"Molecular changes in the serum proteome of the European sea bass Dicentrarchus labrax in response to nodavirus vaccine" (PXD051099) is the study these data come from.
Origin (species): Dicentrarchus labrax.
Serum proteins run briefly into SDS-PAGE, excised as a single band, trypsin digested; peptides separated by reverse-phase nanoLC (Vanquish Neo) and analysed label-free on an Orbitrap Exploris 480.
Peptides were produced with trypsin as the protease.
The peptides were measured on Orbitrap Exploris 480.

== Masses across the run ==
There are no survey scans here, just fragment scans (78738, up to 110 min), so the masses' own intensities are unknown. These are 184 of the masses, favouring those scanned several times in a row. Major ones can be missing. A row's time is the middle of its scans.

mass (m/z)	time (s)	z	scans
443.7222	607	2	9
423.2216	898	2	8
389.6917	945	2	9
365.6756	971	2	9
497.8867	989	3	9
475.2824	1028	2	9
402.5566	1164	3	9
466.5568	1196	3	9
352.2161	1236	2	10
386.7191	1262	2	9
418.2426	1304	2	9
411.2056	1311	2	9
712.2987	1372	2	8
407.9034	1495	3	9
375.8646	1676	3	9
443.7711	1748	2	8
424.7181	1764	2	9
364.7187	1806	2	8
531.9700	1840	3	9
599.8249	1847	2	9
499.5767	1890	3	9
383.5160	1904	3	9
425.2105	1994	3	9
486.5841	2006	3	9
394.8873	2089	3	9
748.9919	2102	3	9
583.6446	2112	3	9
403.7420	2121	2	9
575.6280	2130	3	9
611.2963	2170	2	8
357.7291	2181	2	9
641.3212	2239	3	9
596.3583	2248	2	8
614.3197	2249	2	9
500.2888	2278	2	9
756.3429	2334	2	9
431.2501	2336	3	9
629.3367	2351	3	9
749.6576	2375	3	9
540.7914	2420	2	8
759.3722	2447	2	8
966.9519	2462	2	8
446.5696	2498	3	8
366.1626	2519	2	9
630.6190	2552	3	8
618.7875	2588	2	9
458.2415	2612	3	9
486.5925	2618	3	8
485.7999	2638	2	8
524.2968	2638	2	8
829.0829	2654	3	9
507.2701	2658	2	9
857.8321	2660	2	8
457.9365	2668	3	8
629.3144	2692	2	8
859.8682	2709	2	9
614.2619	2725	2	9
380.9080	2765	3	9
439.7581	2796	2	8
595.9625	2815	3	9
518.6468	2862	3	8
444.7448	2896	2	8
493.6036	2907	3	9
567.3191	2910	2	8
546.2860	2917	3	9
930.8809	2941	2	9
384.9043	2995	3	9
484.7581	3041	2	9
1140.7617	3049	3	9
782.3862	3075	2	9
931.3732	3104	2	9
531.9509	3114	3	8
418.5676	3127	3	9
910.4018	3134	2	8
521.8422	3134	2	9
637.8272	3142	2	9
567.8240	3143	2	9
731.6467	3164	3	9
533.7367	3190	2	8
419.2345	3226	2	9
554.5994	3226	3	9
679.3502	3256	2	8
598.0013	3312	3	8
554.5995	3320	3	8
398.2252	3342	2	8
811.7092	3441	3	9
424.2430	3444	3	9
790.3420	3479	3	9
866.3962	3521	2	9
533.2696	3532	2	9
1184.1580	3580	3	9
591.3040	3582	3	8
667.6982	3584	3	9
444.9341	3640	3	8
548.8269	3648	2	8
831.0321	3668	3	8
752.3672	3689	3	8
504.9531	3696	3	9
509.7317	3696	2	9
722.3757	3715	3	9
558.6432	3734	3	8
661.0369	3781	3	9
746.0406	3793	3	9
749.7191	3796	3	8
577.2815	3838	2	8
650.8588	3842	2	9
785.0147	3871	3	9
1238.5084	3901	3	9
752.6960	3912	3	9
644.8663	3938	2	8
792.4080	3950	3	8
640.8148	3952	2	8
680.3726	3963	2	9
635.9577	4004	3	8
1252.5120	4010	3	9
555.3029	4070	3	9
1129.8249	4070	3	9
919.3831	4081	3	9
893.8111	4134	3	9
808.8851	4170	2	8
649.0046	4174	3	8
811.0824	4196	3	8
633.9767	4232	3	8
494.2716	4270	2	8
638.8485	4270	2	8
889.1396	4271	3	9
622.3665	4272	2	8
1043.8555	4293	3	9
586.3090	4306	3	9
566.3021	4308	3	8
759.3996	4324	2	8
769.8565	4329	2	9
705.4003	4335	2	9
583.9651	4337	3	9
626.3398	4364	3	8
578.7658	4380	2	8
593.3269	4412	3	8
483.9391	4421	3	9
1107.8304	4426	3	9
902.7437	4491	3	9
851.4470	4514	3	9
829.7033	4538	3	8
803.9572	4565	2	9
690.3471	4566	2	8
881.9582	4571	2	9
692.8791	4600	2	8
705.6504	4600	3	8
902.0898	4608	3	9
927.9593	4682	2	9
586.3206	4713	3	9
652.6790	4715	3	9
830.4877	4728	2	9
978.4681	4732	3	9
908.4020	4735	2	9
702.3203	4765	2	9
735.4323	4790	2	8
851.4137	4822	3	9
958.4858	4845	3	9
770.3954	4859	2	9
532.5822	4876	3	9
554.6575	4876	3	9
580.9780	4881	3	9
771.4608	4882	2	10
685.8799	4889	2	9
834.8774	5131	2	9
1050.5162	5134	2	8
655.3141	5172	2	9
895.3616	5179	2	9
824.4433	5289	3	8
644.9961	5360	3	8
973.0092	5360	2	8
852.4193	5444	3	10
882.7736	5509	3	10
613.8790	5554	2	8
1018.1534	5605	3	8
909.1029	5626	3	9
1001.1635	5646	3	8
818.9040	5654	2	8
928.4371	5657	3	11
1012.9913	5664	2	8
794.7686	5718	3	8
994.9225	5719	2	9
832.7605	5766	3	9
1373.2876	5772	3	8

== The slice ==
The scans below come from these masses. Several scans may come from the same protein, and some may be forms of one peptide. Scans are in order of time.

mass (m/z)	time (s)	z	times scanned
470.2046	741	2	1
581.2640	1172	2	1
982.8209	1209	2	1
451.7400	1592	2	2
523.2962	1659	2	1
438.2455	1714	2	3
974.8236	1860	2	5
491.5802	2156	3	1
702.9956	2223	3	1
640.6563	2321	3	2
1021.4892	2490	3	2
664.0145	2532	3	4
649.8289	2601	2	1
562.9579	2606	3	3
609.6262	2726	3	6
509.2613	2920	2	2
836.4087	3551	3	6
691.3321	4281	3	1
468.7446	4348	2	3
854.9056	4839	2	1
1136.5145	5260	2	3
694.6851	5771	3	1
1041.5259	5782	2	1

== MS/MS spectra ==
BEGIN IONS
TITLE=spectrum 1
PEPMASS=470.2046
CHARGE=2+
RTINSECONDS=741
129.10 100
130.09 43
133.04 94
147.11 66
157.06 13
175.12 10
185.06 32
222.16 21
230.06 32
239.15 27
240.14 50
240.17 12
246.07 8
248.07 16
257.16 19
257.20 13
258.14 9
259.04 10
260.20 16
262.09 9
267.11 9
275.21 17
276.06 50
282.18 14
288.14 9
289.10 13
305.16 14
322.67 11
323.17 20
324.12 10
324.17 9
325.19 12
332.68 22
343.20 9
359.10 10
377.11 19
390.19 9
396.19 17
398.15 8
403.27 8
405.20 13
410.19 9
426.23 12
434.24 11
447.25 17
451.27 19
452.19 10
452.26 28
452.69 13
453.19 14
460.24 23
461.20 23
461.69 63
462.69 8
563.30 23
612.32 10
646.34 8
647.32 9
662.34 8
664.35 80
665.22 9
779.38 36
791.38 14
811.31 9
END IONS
Candidate sequences:
  C[Carbamidomethyl]DTC[Carbamidomethyl]QKK (99%)
Source protein: Complement component C8 beta chain (A0A8C4ETN9)
Matched peaks: 129.10 [y1-H2O]; 133.04 [a1]; 664.35 [y5]; 147.11 [y1]; 461.69 [p-NH3 2+]; 276.06 [b2]; 130.09 [y1-NH3]; 779.38 [y6]; 461.20 [p-H2O 2+]; 563.30 [y4]; 332.68 [y5 2+]; 377.11 [b3]; 257.16 [int QK]; 275.21 [y2]; 248.07 [a2]; 257.20 [y2-H2O]; 289.10 [int C[Carbamidomethyl]Q]; 359.10 [b3-H2O]; 647.32 [y5-NH3]; 262.09 [int TC[Carbamidomethyl]]; 390.19 [y6 2+]; 646.34 [y5-H2O]; 403.27 [y3]

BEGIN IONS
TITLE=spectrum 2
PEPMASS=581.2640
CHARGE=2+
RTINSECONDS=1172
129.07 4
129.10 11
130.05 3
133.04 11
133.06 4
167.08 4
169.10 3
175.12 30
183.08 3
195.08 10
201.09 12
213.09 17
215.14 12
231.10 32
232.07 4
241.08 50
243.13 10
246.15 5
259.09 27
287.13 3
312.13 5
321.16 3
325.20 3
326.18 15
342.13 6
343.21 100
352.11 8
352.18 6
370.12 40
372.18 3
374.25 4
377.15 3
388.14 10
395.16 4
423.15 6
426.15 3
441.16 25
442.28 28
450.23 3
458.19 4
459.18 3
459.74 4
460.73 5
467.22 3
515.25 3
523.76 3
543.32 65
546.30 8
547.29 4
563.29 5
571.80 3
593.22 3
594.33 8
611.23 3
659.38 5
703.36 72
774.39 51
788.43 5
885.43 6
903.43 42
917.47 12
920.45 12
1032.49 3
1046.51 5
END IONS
Candidate sequences:
  EEEAC[Carbamidomethyl]TVPAR (99%)
Source protein: Complement component C8 beta chain (A0A8C4ETN9)
Matched peaks: 343.21 [y3]; 703.36 [y6]; 543.32 [y5]; 774.39 [y7]; 241.08 [b2-H2O]; 903.43 [y8]; 370.12 [b3-H2O]; 231.10 [a2]; 175.12 [y1]; 442.28 [y4]; 259.09 [b2]; 441.16 [b4-H2O]; 326.18 [y3-NH3]; 201.09 [int EA]; 133.04 [immonium C(cam)]; 388.14 [b3]; 885.43 [y8-H2O]; 352.18 [y6 2+]; 246.15 [y2]; 232.07 [int AC[Carbamidomethyl]]; 169.10 [int PA]; 459.18 [b4]; 325.20 [y3-H2O]; 183.08 [int EA-H2O]

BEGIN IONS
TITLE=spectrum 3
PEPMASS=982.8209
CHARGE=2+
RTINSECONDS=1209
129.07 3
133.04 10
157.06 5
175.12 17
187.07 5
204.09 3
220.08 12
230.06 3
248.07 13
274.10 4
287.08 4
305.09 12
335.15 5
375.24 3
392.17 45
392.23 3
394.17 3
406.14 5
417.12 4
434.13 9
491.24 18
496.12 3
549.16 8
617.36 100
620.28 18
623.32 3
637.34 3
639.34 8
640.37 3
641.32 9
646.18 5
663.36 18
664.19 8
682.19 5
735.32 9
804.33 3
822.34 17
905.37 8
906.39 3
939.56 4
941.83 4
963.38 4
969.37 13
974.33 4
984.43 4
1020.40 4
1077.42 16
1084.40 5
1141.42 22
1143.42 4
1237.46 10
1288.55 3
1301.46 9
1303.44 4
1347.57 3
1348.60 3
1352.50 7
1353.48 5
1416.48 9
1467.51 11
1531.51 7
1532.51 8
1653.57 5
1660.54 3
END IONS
Candidate sequences:
  C[Carbamidomethyl]SGEDDC[Carbamidomethyl]GDM[Oxidation]SDEVGC[Carbamidomethyl]R (99%)
Source protein: Complement component C8 beta chain (A0A8C4ETN9)
Matched peaks: 392.17 [y3]; 1141.42 [y10]; 491.24 [y4]; 620.28 [y5]; 175.12 [y1]; 822.34 [y7]; 1077.42 [y10-CH4SO]; 248.07 [b2]; 969.37 [y8]; 305.09 [b3]; 220.08 [a2]; 1467.51 [y13-CH4SO]; 1237.46 [y11-CH4SO]; 133.04 [a1]; 1301.46 [y11]; 434.13 [b4]; 735.32 [y6]; 1416.48 [y12]; 549.16 [b5]; 1532.51 [y13 isotope]; 905.37 [y8-CH4SO]; 664.19 [b6]; 1531.51 [y13]; 187.07 [int GE]; 1084.40 [y9]; 646.18 [b6-H2O]; 335.15 [y2]; 1653.57 [y15-CH4SO]; 406.14 [a4]; 1020.40 [y9-CH4SO]; 287.08 [b3-H2O]; 230.06 [b2-H2O]; 1660.54 [y14]; 804.33 [y7-H2O]

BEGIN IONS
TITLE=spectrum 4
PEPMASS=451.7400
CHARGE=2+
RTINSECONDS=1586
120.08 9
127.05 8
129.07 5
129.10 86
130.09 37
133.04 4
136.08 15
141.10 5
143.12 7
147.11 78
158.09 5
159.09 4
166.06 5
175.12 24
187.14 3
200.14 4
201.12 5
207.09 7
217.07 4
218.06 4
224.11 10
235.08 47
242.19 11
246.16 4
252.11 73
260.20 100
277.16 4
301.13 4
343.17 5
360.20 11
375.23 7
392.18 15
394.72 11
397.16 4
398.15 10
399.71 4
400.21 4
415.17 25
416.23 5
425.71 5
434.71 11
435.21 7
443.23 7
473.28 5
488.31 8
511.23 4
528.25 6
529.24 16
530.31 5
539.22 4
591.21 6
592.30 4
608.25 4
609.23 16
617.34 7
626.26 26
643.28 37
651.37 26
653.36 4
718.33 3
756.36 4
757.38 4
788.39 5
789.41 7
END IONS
Candidate sequences:
  NHYLDLK (99%)
Source protein: Nucleoside diphosphate kinase B (LOC127374644, A0A8C4HBL2)
Matched peaks: 260.20 [y2]; 129.10 [y1-H2O]; 147.11 [y1]; 252.11 [b2]; 235.08 [b2-NH3]; 130.09 [y1-NH3]; 643.28 [b5]; 651.37 [y5]; 626.26 [b5-NH3]; 415.17 [b3]; 529.24 [int HYLD]; 392.18 [int YLD]; 136.08 [immonium Y]; 394.72 [y6 2+]; 242.19 [y2-H2O]; 398.15 [b3-NH3]; 224.11 [a2]; 488.31 [y4]; 443.23 [p-NH3 2+]; 375.23 [y3]; 528.25 [b4]; 511.23 [b4-NH3]; 301.13 [int HY]; 756.36 [b6]; 277.16 [int YL]; 397.16 [b3-H2O]

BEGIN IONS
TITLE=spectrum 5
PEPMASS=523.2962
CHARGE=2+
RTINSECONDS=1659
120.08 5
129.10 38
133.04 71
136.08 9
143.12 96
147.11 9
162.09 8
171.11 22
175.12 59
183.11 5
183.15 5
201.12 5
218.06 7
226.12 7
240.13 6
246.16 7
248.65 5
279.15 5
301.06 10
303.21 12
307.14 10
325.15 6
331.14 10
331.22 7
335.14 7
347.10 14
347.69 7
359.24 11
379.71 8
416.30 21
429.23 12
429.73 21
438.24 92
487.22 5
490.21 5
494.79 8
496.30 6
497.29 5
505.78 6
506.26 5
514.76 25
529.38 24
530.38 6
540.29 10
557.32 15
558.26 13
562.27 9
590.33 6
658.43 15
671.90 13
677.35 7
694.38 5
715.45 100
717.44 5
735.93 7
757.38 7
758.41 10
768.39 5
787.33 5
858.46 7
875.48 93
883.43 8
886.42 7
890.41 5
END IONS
Candidate sequences:
  GLC[Carbamidomethyl]GEIIKR (99%)
Source protein: Nucleoside diphosphate kinase B (LOC127374644, A0A8C4HBL2)
Matched peaks: 715.45 [y6]; 143.12 [a2]; 875.48 [y7]; 438.24 [y7 2+]; 133.04 [immonium C(cam)]; 175.12 [y1]; 529.38 [y4]; 171.11 [b2]; 429.73 [y7-NH3 2+]; 416.30 [y3]; 658.43 [y5]; 347.10 [int C[Carbamidomethyl]GE]; 429.23 [y7-H2O 2+]; 303.21 [y2]; 331.14 [b3]; 494.79 [y8 2+]; 218.06 [int C[Carbamidomethyl]G]; 858.46 [y7-NH3]

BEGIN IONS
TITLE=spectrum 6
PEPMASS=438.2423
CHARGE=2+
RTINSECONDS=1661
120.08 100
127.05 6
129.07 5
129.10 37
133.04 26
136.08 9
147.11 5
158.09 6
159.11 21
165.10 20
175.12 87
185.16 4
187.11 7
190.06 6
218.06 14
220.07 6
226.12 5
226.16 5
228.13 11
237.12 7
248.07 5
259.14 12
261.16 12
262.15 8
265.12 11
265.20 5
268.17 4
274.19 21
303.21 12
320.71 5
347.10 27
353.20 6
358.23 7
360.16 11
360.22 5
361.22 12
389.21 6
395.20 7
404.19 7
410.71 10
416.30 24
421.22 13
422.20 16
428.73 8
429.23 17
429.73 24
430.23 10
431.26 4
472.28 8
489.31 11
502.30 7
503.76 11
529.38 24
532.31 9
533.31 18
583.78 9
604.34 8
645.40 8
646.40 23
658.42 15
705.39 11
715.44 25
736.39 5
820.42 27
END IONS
Relative to scan 5, the neutral mass is about 170.11 Da lighter. Recurring here: scan 5's y1, y2, y3, y4, y5 and y6.
Candidate sequences:
  C[Carbamidomethyl]GEIIKR (99%)
Source protein: Nucleoside diphosphate kinase B (LOC127374644, A0A8C4HBL2)
Matched peaks: 175.12 [y1]; 347.10 [b3]; 133.04 [a1]; 715.44 [y6]; 416.30 [y3]; 529.38 [y4]; 429.23 [p-H2O 2+]; 658.42 [y5]; 218.06 [b2]; 303.21 [y2]; 358.23 [y6 2+]; 190.06 [a2]; 158.09 [y1-NH3]; 320.71 [y5-H2O 2+]; 265.20 [y4 2+]

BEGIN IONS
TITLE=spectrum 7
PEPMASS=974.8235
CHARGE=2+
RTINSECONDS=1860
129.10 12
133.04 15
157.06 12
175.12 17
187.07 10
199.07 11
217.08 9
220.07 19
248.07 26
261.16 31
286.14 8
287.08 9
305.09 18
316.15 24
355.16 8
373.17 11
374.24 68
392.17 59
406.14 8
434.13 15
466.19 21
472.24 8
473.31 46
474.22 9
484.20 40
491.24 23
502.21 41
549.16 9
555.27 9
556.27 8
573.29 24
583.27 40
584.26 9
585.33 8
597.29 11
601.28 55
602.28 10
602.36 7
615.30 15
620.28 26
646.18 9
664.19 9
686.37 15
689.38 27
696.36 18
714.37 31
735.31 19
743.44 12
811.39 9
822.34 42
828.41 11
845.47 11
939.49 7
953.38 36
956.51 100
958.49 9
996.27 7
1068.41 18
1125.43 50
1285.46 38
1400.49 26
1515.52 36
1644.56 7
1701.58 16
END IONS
Compared with scan 3, this peptide measures about 15.99 Da lighter. The peaks in common include that scan's b5, b6, y1, y3, y4, y5, y6 and y7. Moved by the same mass: scan 3's y8 to 953.38, y9 to 1068.41, y10 to 1125.43, y11 to 1285.46, y12 to 1400.49.
Candidate sequences:
  C[Carbamidomethyl]SGEDDC[Carbamidomethyl]GDMSDEVGC[Carbamidomethyl]R (99%)
Source protein: Complement component C8 beta chain (A0A8C4ETN9)
Matched peaks: 392.17 [y3]; 1125.43 [y10]; 822.34 [y7]; 1285.46 [y11]; 1515.52 [y13]; 953.38 [y8]; 1400.49 [y12]; 248.07 [b2]; 620.28 [y5]; 491.24 [y4]; 220.07 [a2]; 735.31 [y6]; 305.09 [b3]; 1068.41 [y9]; 175.12 [y1]; 1701.58 [y15]; 133.04 [a1]; 434.13 [b4]; 602.28 [y5-H2O]; 187.07 [int GE]; 287.08 [b3-H2O]; 664.19 [b6]; 646.18 [b6-H2O]; 549.16 [b5]; 474.22 [y4-NH3]; 406.14 [a4]; 286.14 [int EVG]; 996.27 [b9]; 1644.56 [y14]

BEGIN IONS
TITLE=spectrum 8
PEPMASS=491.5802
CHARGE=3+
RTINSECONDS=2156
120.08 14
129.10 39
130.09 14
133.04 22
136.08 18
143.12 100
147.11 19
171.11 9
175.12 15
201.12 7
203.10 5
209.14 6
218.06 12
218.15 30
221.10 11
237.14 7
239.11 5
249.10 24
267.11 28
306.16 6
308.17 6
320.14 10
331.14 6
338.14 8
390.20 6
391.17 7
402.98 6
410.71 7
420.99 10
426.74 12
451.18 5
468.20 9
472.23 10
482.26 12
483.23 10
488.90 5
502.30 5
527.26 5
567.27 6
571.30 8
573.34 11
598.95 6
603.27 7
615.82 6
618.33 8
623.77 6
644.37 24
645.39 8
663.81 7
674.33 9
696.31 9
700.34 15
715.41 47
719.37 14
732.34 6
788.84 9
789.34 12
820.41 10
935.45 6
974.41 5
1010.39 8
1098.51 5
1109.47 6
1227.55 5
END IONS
Candidate sequences:
  RWEVEVFHNEK (90%)
Source protein: Ig-like domain-containing protein (A0A8C4DUB4)
Matched peaks: 129.10 [y1-H2O]; 147.11 [y1]; 700.34 [b5]; 120.08 [immonium F]; 130.09 [y1-NH3]; 472.23 [b3]; 674.33 [y5]; 571.30 [b4]; 663.81 [b10 2+]; 390.20 [y3]; 527.26 [y4]

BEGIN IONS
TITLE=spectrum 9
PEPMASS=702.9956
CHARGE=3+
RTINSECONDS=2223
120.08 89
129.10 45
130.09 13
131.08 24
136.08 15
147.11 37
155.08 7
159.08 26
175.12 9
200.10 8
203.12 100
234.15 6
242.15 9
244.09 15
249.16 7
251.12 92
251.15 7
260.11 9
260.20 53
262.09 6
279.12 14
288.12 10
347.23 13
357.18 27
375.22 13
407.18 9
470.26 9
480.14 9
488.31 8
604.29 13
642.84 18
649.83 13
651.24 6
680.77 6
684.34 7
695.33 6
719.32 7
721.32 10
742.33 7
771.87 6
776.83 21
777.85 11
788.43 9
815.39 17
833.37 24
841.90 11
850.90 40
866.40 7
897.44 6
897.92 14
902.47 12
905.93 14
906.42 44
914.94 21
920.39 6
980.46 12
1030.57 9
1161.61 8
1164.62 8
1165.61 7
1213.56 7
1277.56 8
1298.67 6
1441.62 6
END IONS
Against scan 4, the neutral mass is about 1204.50 Da heavier. Shared peaks include scan 4's y1, y2, y3 and y4.
Candidate sequences:
  FMQASEDHMKNHYLDLK (99%)
Source protein: Nucleoside diphosphate kinase B (LOC127374644, A0A8C4HBL2)
Matched peaks: 251.12 [a2]; 120.08 [immonium F]; 260.20 [y2]; 129.10 [y1-H2O]; 906.42 [y15-NH3 2+]; 850.90 [y14 2+]; 147.11 [y1]; 159.08 [int AS]; 131.08 [int AS-CO]; 914.94 [y15 2+]; 815.39 [y13 2+]; 136.08 [immonium Y]; 279.12 [b2]; 905.93 [y15-H2O 2+]; 375.22 [y3]; 649.83 [y10 2+]; 130.09 [y1-NH3]; 902.47 [y7]; 980.46 [y16 2+]; 841.90 [y14-H2O 2+]; 407.18 [b3]; 1030.57 [y8]; 788.43 [y6]; 260.11 [int MQ]; 200.10 [int QA]; 488.31 [y4]; 1161.61 [y9]; 1298.67 [y10]; 771.87 [y12 2+]

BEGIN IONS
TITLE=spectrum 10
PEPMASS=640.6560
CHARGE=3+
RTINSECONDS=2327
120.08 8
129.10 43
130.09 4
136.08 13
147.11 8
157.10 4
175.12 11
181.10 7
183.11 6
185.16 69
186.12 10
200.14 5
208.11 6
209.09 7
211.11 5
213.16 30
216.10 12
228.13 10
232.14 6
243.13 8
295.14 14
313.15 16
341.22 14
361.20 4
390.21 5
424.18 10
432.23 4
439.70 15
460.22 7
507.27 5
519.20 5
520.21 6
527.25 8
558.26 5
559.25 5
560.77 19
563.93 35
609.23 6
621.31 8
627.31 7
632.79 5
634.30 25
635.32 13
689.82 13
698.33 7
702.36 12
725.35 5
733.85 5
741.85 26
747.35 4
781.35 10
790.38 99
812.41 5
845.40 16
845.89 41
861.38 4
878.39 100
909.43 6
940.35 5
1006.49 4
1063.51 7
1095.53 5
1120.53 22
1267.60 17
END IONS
Candidate sequences:
  LVQPSQFGGKPC[Carbamidomethyl]NFQGR (99%)
Source protein: Complement component C8 beta chain (A0A8C4ETN9)
Matched peaks: 878.39 [y7]; 790.38 [y14 2+]; 185.16 [a2]; 845.89 [y15-NH3 2+]; 213.16 [b2]; 741.85 [y13 2+]; 634.30 [y11 2+]; 1120.53 [y10]; 560.77 [y10 2+]; 1267.60 [y11]; 313.15 [int QPS]; 845.40 [y15-H2O 2+]; 439.70 [y7 2+]; 341.22 [b3]; 295.14 [int QPS-H2O]; 689.82 [y12-NH3 2+]; 216.10 [int SQ]; 175.12 [y1]; 186.12 [int GK]; 228.13 [int VQ]; 120.08 [immonium F]; 527.25 [y14 3+]; 621.31 [y5]; 460.22 [int PSQF]; 1063.51 [y9]; 698.33 [y12 2+]; 232.14 [y2]; 200.14 [int VQ-CO]; 507.27 [y4]; 390.21 [int FGGK]; 861.38 [y7-NH3]; 1006.49 [y8]

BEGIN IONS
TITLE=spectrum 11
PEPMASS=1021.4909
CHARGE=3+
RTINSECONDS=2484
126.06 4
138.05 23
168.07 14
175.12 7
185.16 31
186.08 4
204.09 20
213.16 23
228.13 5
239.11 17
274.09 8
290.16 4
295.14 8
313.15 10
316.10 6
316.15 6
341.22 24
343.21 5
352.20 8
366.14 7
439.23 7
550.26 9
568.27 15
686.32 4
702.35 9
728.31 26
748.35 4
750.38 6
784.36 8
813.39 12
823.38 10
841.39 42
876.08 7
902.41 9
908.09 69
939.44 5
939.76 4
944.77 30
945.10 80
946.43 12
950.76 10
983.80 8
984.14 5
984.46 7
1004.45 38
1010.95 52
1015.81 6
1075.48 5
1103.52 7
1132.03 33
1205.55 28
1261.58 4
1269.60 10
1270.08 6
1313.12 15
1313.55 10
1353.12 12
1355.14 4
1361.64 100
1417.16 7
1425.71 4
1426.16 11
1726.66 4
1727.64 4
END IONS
Compared with scan 10, this peptide measures about 1142.50 Da heavier. Recurring here: scan 10's b2, b3 and y1. Shifted by that mass, divided by the ion's charge: that scan's y7 2+ to 1010.95 (y17 2+ here), y10 2+ to 1132.03 (y20 2+ here), y11 2+ to 1205.55 (y21 2+ here), y12 2+ to 1269.60 (y22 2+ here), y13 2+ to 1313.12 (y23 2+ here).
Candidate sequences:
  LVQPSQFGGKPC[Carbamidomethyl]NFQGREEEAC[Carbamidomethyl]TVPAR (90%)
Source protein: Complement component C8 beta chain (A0A8C4ETN9)
Matched peaks: 1361.64 [y24 2+]; 908.09 [y24 3+]; 1010.95 [y17 2+]; 1132.03 [y20 2+]; 185.16 [a2]; 1205.55 [y21 2+]; 341.22 [b3]; 213.16 [b2]; 1313.12 [y23 2+]; 1353.12 [y24-NH3 2+]; 1269.60 [y22 2+]; 313.15 [int QPS]; 295.14 [int QPS-H2O]; 983.80 [y26 3+]; 1103.52 [y19 2+]; 175.12 [y1]; 1417.16 [y25-NH3 2+]; 1015.81 [p-NH3 3+]; 343.21 [y3]; 686.32 [y6-NH3]

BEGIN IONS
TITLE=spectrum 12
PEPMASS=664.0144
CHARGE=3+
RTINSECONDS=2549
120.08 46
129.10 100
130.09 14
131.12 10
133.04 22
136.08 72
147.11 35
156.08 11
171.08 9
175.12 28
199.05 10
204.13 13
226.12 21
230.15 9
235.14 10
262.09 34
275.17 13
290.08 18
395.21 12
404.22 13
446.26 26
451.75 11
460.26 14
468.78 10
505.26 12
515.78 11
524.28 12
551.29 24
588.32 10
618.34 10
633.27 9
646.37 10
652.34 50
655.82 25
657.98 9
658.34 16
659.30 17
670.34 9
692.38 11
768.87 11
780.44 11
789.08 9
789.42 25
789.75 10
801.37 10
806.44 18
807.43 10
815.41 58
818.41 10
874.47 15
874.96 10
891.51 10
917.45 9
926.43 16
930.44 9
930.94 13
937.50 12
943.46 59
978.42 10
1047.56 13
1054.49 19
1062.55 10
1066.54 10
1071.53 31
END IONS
Candidate sequences:
  FRKPYNLQQYTFQTR (99%)
Source protein: Complement component C8 beta chain (A0A8C4ETN9)
Matched peaks: 136.08 [immonium Y]; 943.46 [y7]; 815.41 [y6]; 652.34 [y5]; 120.08 [immonium F]; 1071.53 [y8]; 175.12 [y1]; 551.29 [y4]; 1054.49 [y8-NH3]; 806.44 [b6]; 926.43 [y7-NH3]; 658.34 [p-NH3 3+]; 460.26 [b7 2+]; 404.22 [y3]; 1047.56 [b8]; 395.21 [b6-NH3 2+]; 524.28 [b8 2+]; 515.78 [b8-NH3 2+]; 692.38 [b5]; 451.75 [b7-NH3 2+]; 588.32 [b9 2+]

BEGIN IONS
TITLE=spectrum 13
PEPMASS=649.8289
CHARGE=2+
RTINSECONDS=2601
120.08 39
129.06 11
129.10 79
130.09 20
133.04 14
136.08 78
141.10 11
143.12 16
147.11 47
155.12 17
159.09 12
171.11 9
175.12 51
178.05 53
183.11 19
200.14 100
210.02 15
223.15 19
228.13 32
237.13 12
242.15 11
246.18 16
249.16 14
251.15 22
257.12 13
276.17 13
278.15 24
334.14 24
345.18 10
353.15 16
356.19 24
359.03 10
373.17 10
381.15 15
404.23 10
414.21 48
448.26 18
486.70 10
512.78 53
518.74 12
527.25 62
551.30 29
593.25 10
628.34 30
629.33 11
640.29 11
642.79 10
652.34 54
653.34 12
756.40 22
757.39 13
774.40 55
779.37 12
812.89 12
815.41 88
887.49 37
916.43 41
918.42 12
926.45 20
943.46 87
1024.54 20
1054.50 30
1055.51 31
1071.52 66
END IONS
Relative to scan 12, the neutral mass is about 691.38 Da lighter. The peaks in common include that scan's y1, y3, y4, y5, y6, y7 and y8.
Candidate sequences:
  NLQQYTFQTR (99%)
Source protein: Complement component C8 beta chain (A0A8C4ETN9)
Matched peaks: 200.14 [a2]; 815.41 [y6]; 943.46 [y7]; 136.08 [immonium Y]; 1071.52 [y8]; 652.34 [y5]; 175.12 [y1]; 120.08 [immonium F]; 228.13 [b2]; 1054.50 [y8-NH3]; 551.30 [y4]; 356.19 [b3]; 276.17 [y2]; 257.12 [int QQ]; 242.15 [int LQ]; 404.23 [y3]

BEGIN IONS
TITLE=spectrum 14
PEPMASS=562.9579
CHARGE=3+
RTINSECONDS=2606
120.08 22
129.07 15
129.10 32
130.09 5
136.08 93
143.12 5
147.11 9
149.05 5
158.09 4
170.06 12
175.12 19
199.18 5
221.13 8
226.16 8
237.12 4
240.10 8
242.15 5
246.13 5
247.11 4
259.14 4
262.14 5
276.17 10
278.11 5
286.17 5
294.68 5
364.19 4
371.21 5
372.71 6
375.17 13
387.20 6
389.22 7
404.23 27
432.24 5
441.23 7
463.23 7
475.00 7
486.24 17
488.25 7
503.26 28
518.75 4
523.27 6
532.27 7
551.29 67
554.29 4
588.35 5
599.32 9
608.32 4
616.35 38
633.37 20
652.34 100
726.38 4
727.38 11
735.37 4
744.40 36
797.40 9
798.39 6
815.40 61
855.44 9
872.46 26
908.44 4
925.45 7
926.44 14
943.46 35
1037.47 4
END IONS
Relative to scan 12, this peptide measures about 303.17 Da lighter. The peaks in common include that scan's y1, y3, y4, y5, y6 and y7. Shifted by that mass, divided by the ion's charge: scan 12's b5 to 389.22 (b3 here), b6 to 503.26 (b4 here), b8 to 744.40 (b6 here), b8 2+ to 372.71 (b6 2+ here).
Candidate sequences:
  KPYNLQQYTFQTR (99%)
Source protein: Complement component C8 beta chain (A0A8C4ETN9)
Matched peaks: 652.34 [y5]; 136.08 [immonium Y]; 551.29 [y4]; 815.40 [y6]; 616.35 [b5]; 744.40 [b6]; 943.46 [y7]; 503.26 [b4]; 404.23 [y3]; 872.46 [b7]; 120.08 [immonium F]; 175.12 [y1]; 486.24 [b4-NH3]; 926.44 [y7-NH3]; 375.17 [int PYN]; 727.38 [b6-NH3]; 276.17 [y2]; 855.44 [b7-NH3]; 599.32 [b5-NH3]; 797.40 [y6-H2O]; 226.16 [b2]; 463.23 [y7-H2O 2+]; 488.25 [int PYNL]; 389.22 [b3]; 925.45 [y7-H2O]; 372.71 [b6 2+]; 387.20 [y3-NH3]; 588.35 [a5]; 242.15 [int LQ]; 278.11 [int YN]; 371.21 [b3-H2O]; 259.14 [y2-NH3]; 364.19 [b6-NH3 2+]; 158.09 [y1-NH3]

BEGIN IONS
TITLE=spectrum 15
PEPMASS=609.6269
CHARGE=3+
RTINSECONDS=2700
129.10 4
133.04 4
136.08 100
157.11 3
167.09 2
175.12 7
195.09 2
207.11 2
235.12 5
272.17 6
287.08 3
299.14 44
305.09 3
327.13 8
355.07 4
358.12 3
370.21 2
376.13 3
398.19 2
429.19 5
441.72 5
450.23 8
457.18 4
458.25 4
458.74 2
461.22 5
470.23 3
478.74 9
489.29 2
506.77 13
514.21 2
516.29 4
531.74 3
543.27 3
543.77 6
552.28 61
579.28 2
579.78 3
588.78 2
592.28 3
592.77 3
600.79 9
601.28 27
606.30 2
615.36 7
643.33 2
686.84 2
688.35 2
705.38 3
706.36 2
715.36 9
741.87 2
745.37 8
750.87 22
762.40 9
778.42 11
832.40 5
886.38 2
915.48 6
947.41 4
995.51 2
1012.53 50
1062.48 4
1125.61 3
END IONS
Candidate sequences:
  YYAGSC[Carbamidomethyl]LPHYVQNVR (99%)
Source protein: Complement component C8 beta chain (A0A8C4ETN9)
Matched peaks: 136.08 [immonium Y]; 1012.53 [y8]; 299.14 [a2]; 750.87 [y13 2+]; 506.77 [y8 2+]; 778.42 [y6]; 715.36 [y12 2+]; 327.13 [b2]; 175.12 [y1]; 615.36 [y5]; 915.48 [y7]; 832.40 [y14 2+]; 458.25 [y7 2+]; 516.29 [y4]; 133.04 [immonium C(cam)]; 305.09 [int GSC[Carbamidomethyl]]; 376.13 [int AGSC[Carbamidomethyl]]; 1125.61 [y9]; 287.08 [int GSC[Carbamidomethyl]-H2O]; 157.11 [y1-H2O]; 686.84 [y11 2+]; 643.33 [y10 2+]; 995.51 [y8-NH3]; 741.87 [y13-H2O 2+]

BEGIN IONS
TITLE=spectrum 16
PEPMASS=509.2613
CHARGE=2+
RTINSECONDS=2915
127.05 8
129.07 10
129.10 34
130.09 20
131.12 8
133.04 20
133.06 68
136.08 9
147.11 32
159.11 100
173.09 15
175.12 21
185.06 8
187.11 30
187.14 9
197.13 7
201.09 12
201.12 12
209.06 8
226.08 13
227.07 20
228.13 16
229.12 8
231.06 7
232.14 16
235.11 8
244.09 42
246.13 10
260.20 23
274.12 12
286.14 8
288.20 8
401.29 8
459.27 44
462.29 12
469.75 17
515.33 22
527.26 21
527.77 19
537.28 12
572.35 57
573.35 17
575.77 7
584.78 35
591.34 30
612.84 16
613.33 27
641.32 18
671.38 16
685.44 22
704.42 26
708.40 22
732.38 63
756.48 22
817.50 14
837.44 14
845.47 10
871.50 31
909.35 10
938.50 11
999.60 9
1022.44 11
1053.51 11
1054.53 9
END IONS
Candidate sequences:
  GDLC[Carbamidomethyl]INIGR (99%)
Source protein: Nucleoside diphosphate kinase B (LOC127374644, A0A8C4HBL2)
Matched peaks: 732.38 [y6]; 572.35 [y5]; 459.27 [y4]; 175.12 [y1]; 133.04 [immonium C(cam)]; 232.14 [y2]; 845.47 [y7]; 286.14 [b3]
Apparently also in the isolation window: SVVQDKDAGLNLLR [z=3] - 187.11 [b2]; 288.20 [y2]; 401.29 [y3]; 515.33 [y4]; 685.44 [y6]; 756.48 [y7]; 871.50 [y8]; 999.60 [y9]

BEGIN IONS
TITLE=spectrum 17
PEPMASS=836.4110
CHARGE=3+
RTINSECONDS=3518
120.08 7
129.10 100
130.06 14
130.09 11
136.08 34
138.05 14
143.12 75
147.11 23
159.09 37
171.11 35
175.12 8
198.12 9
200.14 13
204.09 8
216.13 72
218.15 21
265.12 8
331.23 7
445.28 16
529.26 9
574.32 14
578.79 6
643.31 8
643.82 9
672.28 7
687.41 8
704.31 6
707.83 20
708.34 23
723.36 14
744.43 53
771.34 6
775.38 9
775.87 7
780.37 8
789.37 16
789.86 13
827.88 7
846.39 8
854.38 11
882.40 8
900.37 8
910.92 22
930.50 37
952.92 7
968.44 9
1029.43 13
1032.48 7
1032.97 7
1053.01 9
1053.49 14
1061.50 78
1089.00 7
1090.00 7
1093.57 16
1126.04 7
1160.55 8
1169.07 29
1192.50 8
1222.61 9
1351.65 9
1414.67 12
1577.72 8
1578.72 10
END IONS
Candidate sequences:
  AVSKPC[Carbamidomethyl]REEVEEYWGIENLAK (99%)
Source protein: Complement component C8 beta chain (A0A8C4ETN9)
Matched peaks: 129.10 [y1-H2O]; 1061.50 [y17 2+]; 143.12 [a2]; 216.13 [int SK]; 744.43 [y7]; 930.50 [y8]; 159.09 [immonium W]; 171.11 [b2]; 136.08 [immonium Y]; 1169.07 [y19 2+]; 147.11 [y1]; 708.34 [b12 2+ isotope]; 910.92 [b15 2+]; 218.15 [y2]; 707.83 [b12 2+]; 789.37 [b13 2+]; 445.28 [y4]; 1093.57 [y9]; 574.32 [y5]; 200.14 [y2-H2O]; 1414.67 [b12]; 130.09 [y1-NH3]; 1578.72 [b13 isotope]; 529.26 [b9 2+]; 1351.65 [y11]; 1222.61 [y10]; 198.12 [int SK-H2O]; 882.40 [b14 2+]; 687.41 [y6]; 1577.72 [b13]; 846.39 [y14-NH3 2+]; 780.37 [b13-H2O 2+]; 1160.55 [y19-NH3 2+]; 643.31 [b11 2+]; 331.23 [y3]; 672.28 [int PC[Carbamidomethyl]REE]; 1089.00 [b18 2+]; 578.79 [b10 2+]; 771.34 [int PC[Carbamidomethyl]REEV]

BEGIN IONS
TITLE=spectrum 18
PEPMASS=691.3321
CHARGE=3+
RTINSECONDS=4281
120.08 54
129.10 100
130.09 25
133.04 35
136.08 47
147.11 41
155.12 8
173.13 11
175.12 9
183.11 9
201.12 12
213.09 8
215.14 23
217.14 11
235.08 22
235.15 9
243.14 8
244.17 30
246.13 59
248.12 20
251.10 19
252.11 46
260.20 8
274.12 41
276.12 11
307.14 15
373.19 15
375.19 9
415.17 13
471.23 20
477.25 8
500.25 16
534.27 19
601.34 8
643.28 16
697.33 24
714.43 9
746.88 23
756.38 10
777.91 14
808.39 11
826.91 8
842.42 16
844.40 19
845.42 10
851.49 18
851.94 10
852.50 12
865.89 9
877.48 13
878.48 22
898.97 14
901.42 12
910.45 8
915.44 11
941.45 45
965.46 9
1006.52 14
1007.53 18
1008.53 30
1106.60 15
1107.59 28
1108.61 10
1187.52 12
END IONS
Candidate sequences:
  NHYLDLKDMPFYGGLC[Carbamidomethyl]K as its M+1 isotope (99%)
Source protein: Nucleoside diphosphate kinase B (LOC127374644, A0A8C4HBL2)
Matched peaks: 129.10 [y1-H2O]; 120.08 [immonium F]; 136.08 [immonium Y]; 252.11 [b2]; 941.45 [y8]; 147.11 [y1]; 133.04 [immonium C(cam)]; 130.09 [y1-NH3]; 697.33 [y6]; 235.08 [b2-NH3]; 471.23 [y8 2+]; 844.40 [y7]; 534.27 [y5]; 500.25 [b8 2+]; 643.28 [b5]; 307.14 [y2]; 415.17 [b3]; 1187.52 [y10]; 477.25 [y4]

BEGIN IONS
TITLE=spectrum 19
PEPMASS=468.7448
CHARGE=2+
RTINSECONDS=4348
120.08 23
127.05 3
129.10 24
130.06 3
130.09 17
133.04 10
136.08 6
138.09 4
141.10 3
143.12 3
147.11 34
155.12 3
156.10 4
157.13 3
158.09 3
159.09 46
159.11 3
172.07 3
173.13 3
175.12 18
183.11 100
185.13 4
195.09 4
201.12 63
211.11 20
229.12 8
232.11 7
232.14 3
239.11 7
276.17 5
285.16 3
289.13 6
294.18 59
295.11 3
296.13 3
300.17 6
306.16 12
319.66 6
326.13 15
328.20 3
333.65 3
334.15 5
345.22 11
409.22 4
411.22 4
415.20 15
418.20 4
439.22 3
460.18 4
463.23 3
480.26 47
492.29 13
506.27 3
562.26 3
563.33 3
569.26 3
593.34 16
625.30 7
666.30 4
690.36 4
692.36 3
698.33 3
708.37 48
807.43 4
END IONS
Candidate sequences:
  EVDLWFK (99%)
Source protein: Nucleoside diphosphate kinase B (LOC127374644, A0A8C4HBL2)
Matched peaks: 201.12 [a2]; 294.18 [y2]; 708.37 [y5]; 480.26 [y3]; 159.09 [immonium W]; 147.11 [y1]; 129.10 [y1-H2O]; 120.08 [immonium F]; 211.11 [b2-H2O]; 130.09 [y1-NH3]; 593.34 [y4]; 415.20 [int DLW]; 326.13 [b3-H2O]; 306.16 [int WF-CO]; 229.12 [b2]; 625.30 [b5-H2O]; 300.17 [int LW]; 334.15 [int WF]; 276.17 [y2-H2O]; 690.36 [y5-H2O]; 807.43 [y6]; 439.22 [b4-H2O]; 463.23 [y3-NH3]; 562.26 [int DLWF]

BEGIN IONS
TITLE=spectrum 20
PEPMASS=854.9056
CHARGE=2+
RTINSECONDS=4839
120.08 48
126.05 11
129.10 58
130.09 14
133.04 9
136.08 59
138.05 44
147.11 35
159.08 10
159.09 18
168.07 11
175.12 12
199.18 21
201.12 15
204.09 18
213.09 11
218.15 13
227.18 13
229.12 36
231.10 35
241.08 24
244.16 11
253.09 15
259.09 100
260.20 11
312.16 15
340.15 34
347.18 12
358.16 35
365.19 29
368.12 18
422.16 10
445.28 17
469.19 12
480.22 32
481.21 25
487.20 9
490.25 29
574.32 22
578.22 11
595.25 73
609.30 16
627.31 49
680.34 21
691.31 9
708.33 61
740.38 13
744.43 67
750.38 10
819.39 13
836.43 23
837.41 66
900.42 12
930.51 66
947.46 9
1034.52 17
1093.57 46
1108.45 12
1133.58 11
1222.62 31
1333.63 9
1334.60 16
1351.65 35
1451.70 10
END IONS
Relative to scan 17, this peptide measures about 798.41 Da lighter. Recurring here: that scan's y2, y4, y5, y7, y8, y9, y10 and y11.
Candidate sequences:
  EEVEEYWGIENLAK (99%)
Source protein: Complement component C8 beta chain (A0A8C4ETN9)
Matched peaks: 259.09 [b2]; 744.43 [y7]; 930.51 [y8]; 136.08 [immonium Y]; 129.10 [y1-H2O]; 1093.57 [y9]; 229.12 [int EV]; 231.10 [a2]; 147.11 [y1]; 1351.65 [y11]; 358.16 [b3]; 340.15 [b3-H2O]; 1222.62 [y10]; 241.08 [b2-H2O]; 574.32 [y5]; 159.09 [immonium W]; 445.28 [y4]; 201.12 [y2-NH3]; 130.09 [y1-NH3]; 218.15 [y2]; 469.19 [b4-H2O]; 422.16 [int EEY]; 487.20 [b4]; 1333.63 [y11-H2O]

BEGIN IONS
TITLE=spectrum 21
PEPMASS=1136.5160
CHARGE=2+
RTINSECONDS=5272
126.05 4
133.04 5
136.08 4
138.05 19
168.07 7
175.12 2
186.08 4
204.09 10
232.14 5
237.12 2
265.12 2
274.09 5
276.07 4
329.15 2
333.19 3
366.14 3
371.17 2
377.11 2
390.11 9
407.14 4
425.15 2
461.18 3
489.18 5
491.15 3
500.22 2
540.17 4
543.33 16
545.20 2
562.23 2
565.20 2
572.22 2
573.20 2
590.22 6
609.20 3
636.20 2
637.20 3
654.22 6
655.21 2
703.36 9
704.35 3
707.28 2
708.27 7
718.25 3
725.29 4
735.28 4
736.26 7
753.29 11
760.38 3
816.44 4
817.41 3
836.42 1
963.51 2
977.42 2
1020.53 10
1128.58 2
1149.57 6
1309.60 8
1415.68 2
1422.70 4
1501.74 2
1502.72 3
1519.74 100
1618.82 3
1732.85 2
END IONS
Candidate sequences:
  YTC[Carbamidomethyl]DNVPLC[Carbamidomethyl]EGFLC[Carbamidomethyl]PLTGR (99%)
Source protein: Complement component C8 beta chain (A0A8C4ETN9)
Matched peaks: 1519.74 [y13]; 543.33 [y5]; 753.29 [b6]; 1020.53 [y9]; 703.36 [y6]; 390.11 [int C[Carbamidomethyl]DN]; 1309.60 [y11]; 736.26 [b6-NH3]; 1149.57 [y10]; 654.22 [b5]; 133.04 [immonium C(cam)]; 489.18 [int C[Carbamidomethyl]DNV]; 232.14 [y2]; 816.44 [y7]; 725.29 [a6]; 735.28 [b6-H2O]; 276.07 [int C[Carbamidomethyl]D]; 407.14 [b3-H2O]; 540.17 [b4]; 136.08 [immonium Y]; 1422.70 [y12]; 333.19 [y3]; 637.20 [b5-NH3]; 760.38 [y13 2+]; 491.15 [int TC[Carbamidomethyl]DN]; 1618.82 [y14]; 1502.72 [y13-NH3]; 175.12 [y1]; 377.11 [int TC[Carbamidomethyl]D]; 329.15 [int DNV]; 963.51 [y8]; 371.17 [int PLC[Carbamidomethyl]]; 500.22 [int PLC[Carbamidomethyl]E]; 1732.85 [y15]; 265.12 [b2]; 636.20 [b5-H2O]; 1501.74 [y13-H2O]; 237.12 [a2]; 425.15 [b3]

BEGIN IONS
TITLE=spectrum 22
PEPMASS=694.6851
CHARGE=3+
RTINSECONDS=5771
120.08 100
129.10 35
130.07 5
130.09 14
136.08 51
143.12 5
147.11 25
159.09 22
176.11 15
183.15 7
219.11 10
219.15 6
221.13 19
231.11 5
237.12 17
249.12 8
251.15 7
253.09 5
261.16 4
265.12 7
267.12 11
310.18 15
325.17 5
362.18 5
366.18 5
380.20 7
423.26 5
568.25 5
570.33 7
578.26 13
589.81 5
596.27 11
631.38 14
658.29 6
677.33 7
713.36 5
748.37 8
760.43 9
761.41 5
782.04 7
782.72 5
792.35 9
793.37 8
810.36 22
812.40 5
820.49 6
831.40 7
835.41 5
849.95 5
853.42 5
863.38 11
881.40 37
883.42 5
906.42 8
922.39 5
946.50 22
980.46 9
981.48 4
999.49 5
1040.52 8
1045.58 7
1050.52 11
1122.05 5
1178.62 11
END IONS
Candidate sequences:
  YMSSGPVLAMVWEGQSIVK (90%)
Source protein: Nucleoside diphosphate kinase B (LOC127374644, A0A8C4HBL2)
Matched peaks: 136.08 [immonium Y]; 129.10 [y1-H2O]; 147.11 [y1]; 946.50 [y8]; 159.09 [immonium W]; 631.38 [y6]; 130.09 [y1-NH3]; 267.12 [a2]; 760.43 [y7]; 906.42 [b9]; 1045.58 [y9]; 835.41 [b8]

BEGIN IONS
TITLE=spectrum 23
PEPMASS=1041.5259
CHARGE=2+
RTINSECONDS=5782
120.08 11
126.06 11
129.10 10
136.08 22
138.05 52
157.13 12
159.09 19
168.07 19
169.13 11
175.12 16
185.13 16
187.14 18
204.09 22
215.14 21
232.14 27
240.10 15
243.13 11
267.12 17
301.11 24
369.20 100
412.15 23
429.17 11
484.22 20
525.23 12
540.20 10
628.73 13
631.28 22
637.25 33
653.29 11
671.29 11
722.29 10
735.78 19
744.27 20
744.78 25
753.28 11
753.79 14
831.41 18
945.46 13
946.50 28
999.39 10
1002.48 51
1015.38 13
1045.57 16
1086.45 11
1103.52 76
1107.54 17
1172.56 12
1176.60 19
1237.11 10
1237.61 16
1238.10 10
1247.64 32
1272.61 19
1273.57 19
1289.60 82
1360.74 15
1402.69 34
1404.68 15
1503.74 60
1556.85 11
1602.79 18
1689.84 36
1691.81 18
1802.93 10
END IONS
Candidate sequences:
  YMSSGPVLAMVWEGQSIVK (90%)
Source protein: Nucleoside diphosphate kinase B (LOC127374644, A0A8C4HBL2)
Matched peaks: 1247.64 [y11]; 946.50 [y8]; 136.08 [immonium Y]; 159.09 [immonium W]; 1176.60 [y10]; 267.12 [a2]; 1045.57 [y9]; 1360.74 [y12]; 1556.85 [y14]; 129.10 [y1-H2O]

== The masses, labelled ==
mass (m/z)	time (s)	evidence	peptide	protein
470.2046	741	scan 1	C[Carbamidomethyl]DTC[Carbamidomethyl]QKK	Complement component C8 beta chain (A0A8C4ETN9)
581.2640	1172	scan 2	EEEAC[Carbamidomethyl]TVPAR	Complement component C8 beta chain (A0A8C4ETN9)
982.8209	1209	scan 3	C[Carbamidomethyl]SGEDDC[Carbamidomethyl]GDM[Oxidation]SDEVGC[Carbamidomethyl]R	Complement component C8 beta chain (A0A8C4ETN9)
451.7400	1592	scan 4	NHYLDLK	Nucleoside diphosphate kinase B (A0A8C4HBL2)
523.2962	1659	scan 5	GLC[Carbamidomethyl]GEIIKR	Nucleoside diphosphate kinase B (A0A8C4HBL2)
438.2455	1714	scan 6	C[Carbamidomethyl]GEIIKR	Nucleoside diphosphate kinase B (A0A8C4HBL2)
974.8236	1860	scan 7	C[Carbamidomethyl]SGEDDC[Carbamidomethyl]GDMSDEVGC[Carbamidomethyl]R	Complement component C8 beta chain (A0A8C4ETN9)
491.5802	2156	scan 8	RWEVEVFHNEK	Ig-like domain-containing protein (A0A8C4DUB4)
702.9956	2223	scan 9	FMQASEDHMKNHYLDLK	Nucleoside diphosphate kinase B (A0A8C4HBL2)
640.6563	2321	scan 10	LVQPSQFGGKPC[Carbamidomethyl]NFQGR	Complement component C8 beta chain (A0A8C4ETN9)
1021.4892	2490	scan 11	LVQPSQFGGKPC[Carbamidomethyl]NFQGREEEAC[Carbamidomethyl]TVPAR	Complement component C8 beta chain (A0A8C4ETN9)
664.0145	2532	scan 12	FRKPYNLQQYTFQTR	Complement component C8 beta chain (A0A8C4ETN9)
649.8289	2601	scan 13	NLQQYTFQTR	Complement component C8 beta chain (A0A8C4ETN9)
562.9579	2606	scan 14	KPYNLQQYTFQTR	Complement component C8 beta chain (A0A8C4ETN9)
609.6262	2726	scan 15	YYAGSC[Carbamidomethyl]LPHYVQNVR	Complement component C8 beta chain (A0A8C4ETN9)
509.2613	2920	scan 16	GDLC[Carbamidomethyl]INIGR	Nucleoside diphosphate kinase B (A0A8C4HBL2)
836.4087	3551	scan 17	AVSKPC[Carbamidomethyl]REEVEEYWGIENLAK	Complement component C8 beta chain (A0A8C4ETN9)
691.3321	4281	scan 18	NHYLDLKDMPFYGGLC[Carbamidomethyl]K as its M+1 isotope	Nucleoside diphosphate kinase B (A0A8C4HBL2)
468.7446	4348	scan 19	EVDLWFK	Nucleoside diphosphate kinase B (A0A8C4HBL2)
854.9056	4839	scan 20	EEVEEYWGIENLAK	Complement component C8 beta chain (A0A8C4ETN9)
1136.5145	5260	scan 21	YTC[Carbamidomethyl]DNVPLC[Carbamidomethyl]EGFLC[Carbamidomethyl]PLTGR	Complement component C8 beta chain (A0A8C4ETN9)
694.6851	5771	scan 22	YMSSGPVLAMVWEGQSIVK	Nucleoside diphosphate kinase B (A0A8C4HBL2)
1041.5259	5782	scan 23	YMSSGPVLAMVWEGQSIVK	Nucleoside diphosphate kinase B (A0A8C4HBL2)

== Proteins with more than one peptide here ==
- Scans 1, 2, 3, 7, 10, 11, 12, 13, 14, 15, 17, 20 and 21: 12 peptides of Complement component C8 beta chain (A0A8C4ETN9). These scans cover residues 45-51, 58-103, 111-148 and 166-195 of its 563 residues.
- Scans 4, 5, 6, 9, 16, 18, 19, 22 and 23: 8 peptides of Nucleoside diphosphate kinase B (LOC127374644, A0A8C4HBL2). These scans cover residues 16-24, 37-82, 103-111 and 126-132 of its 149 residues.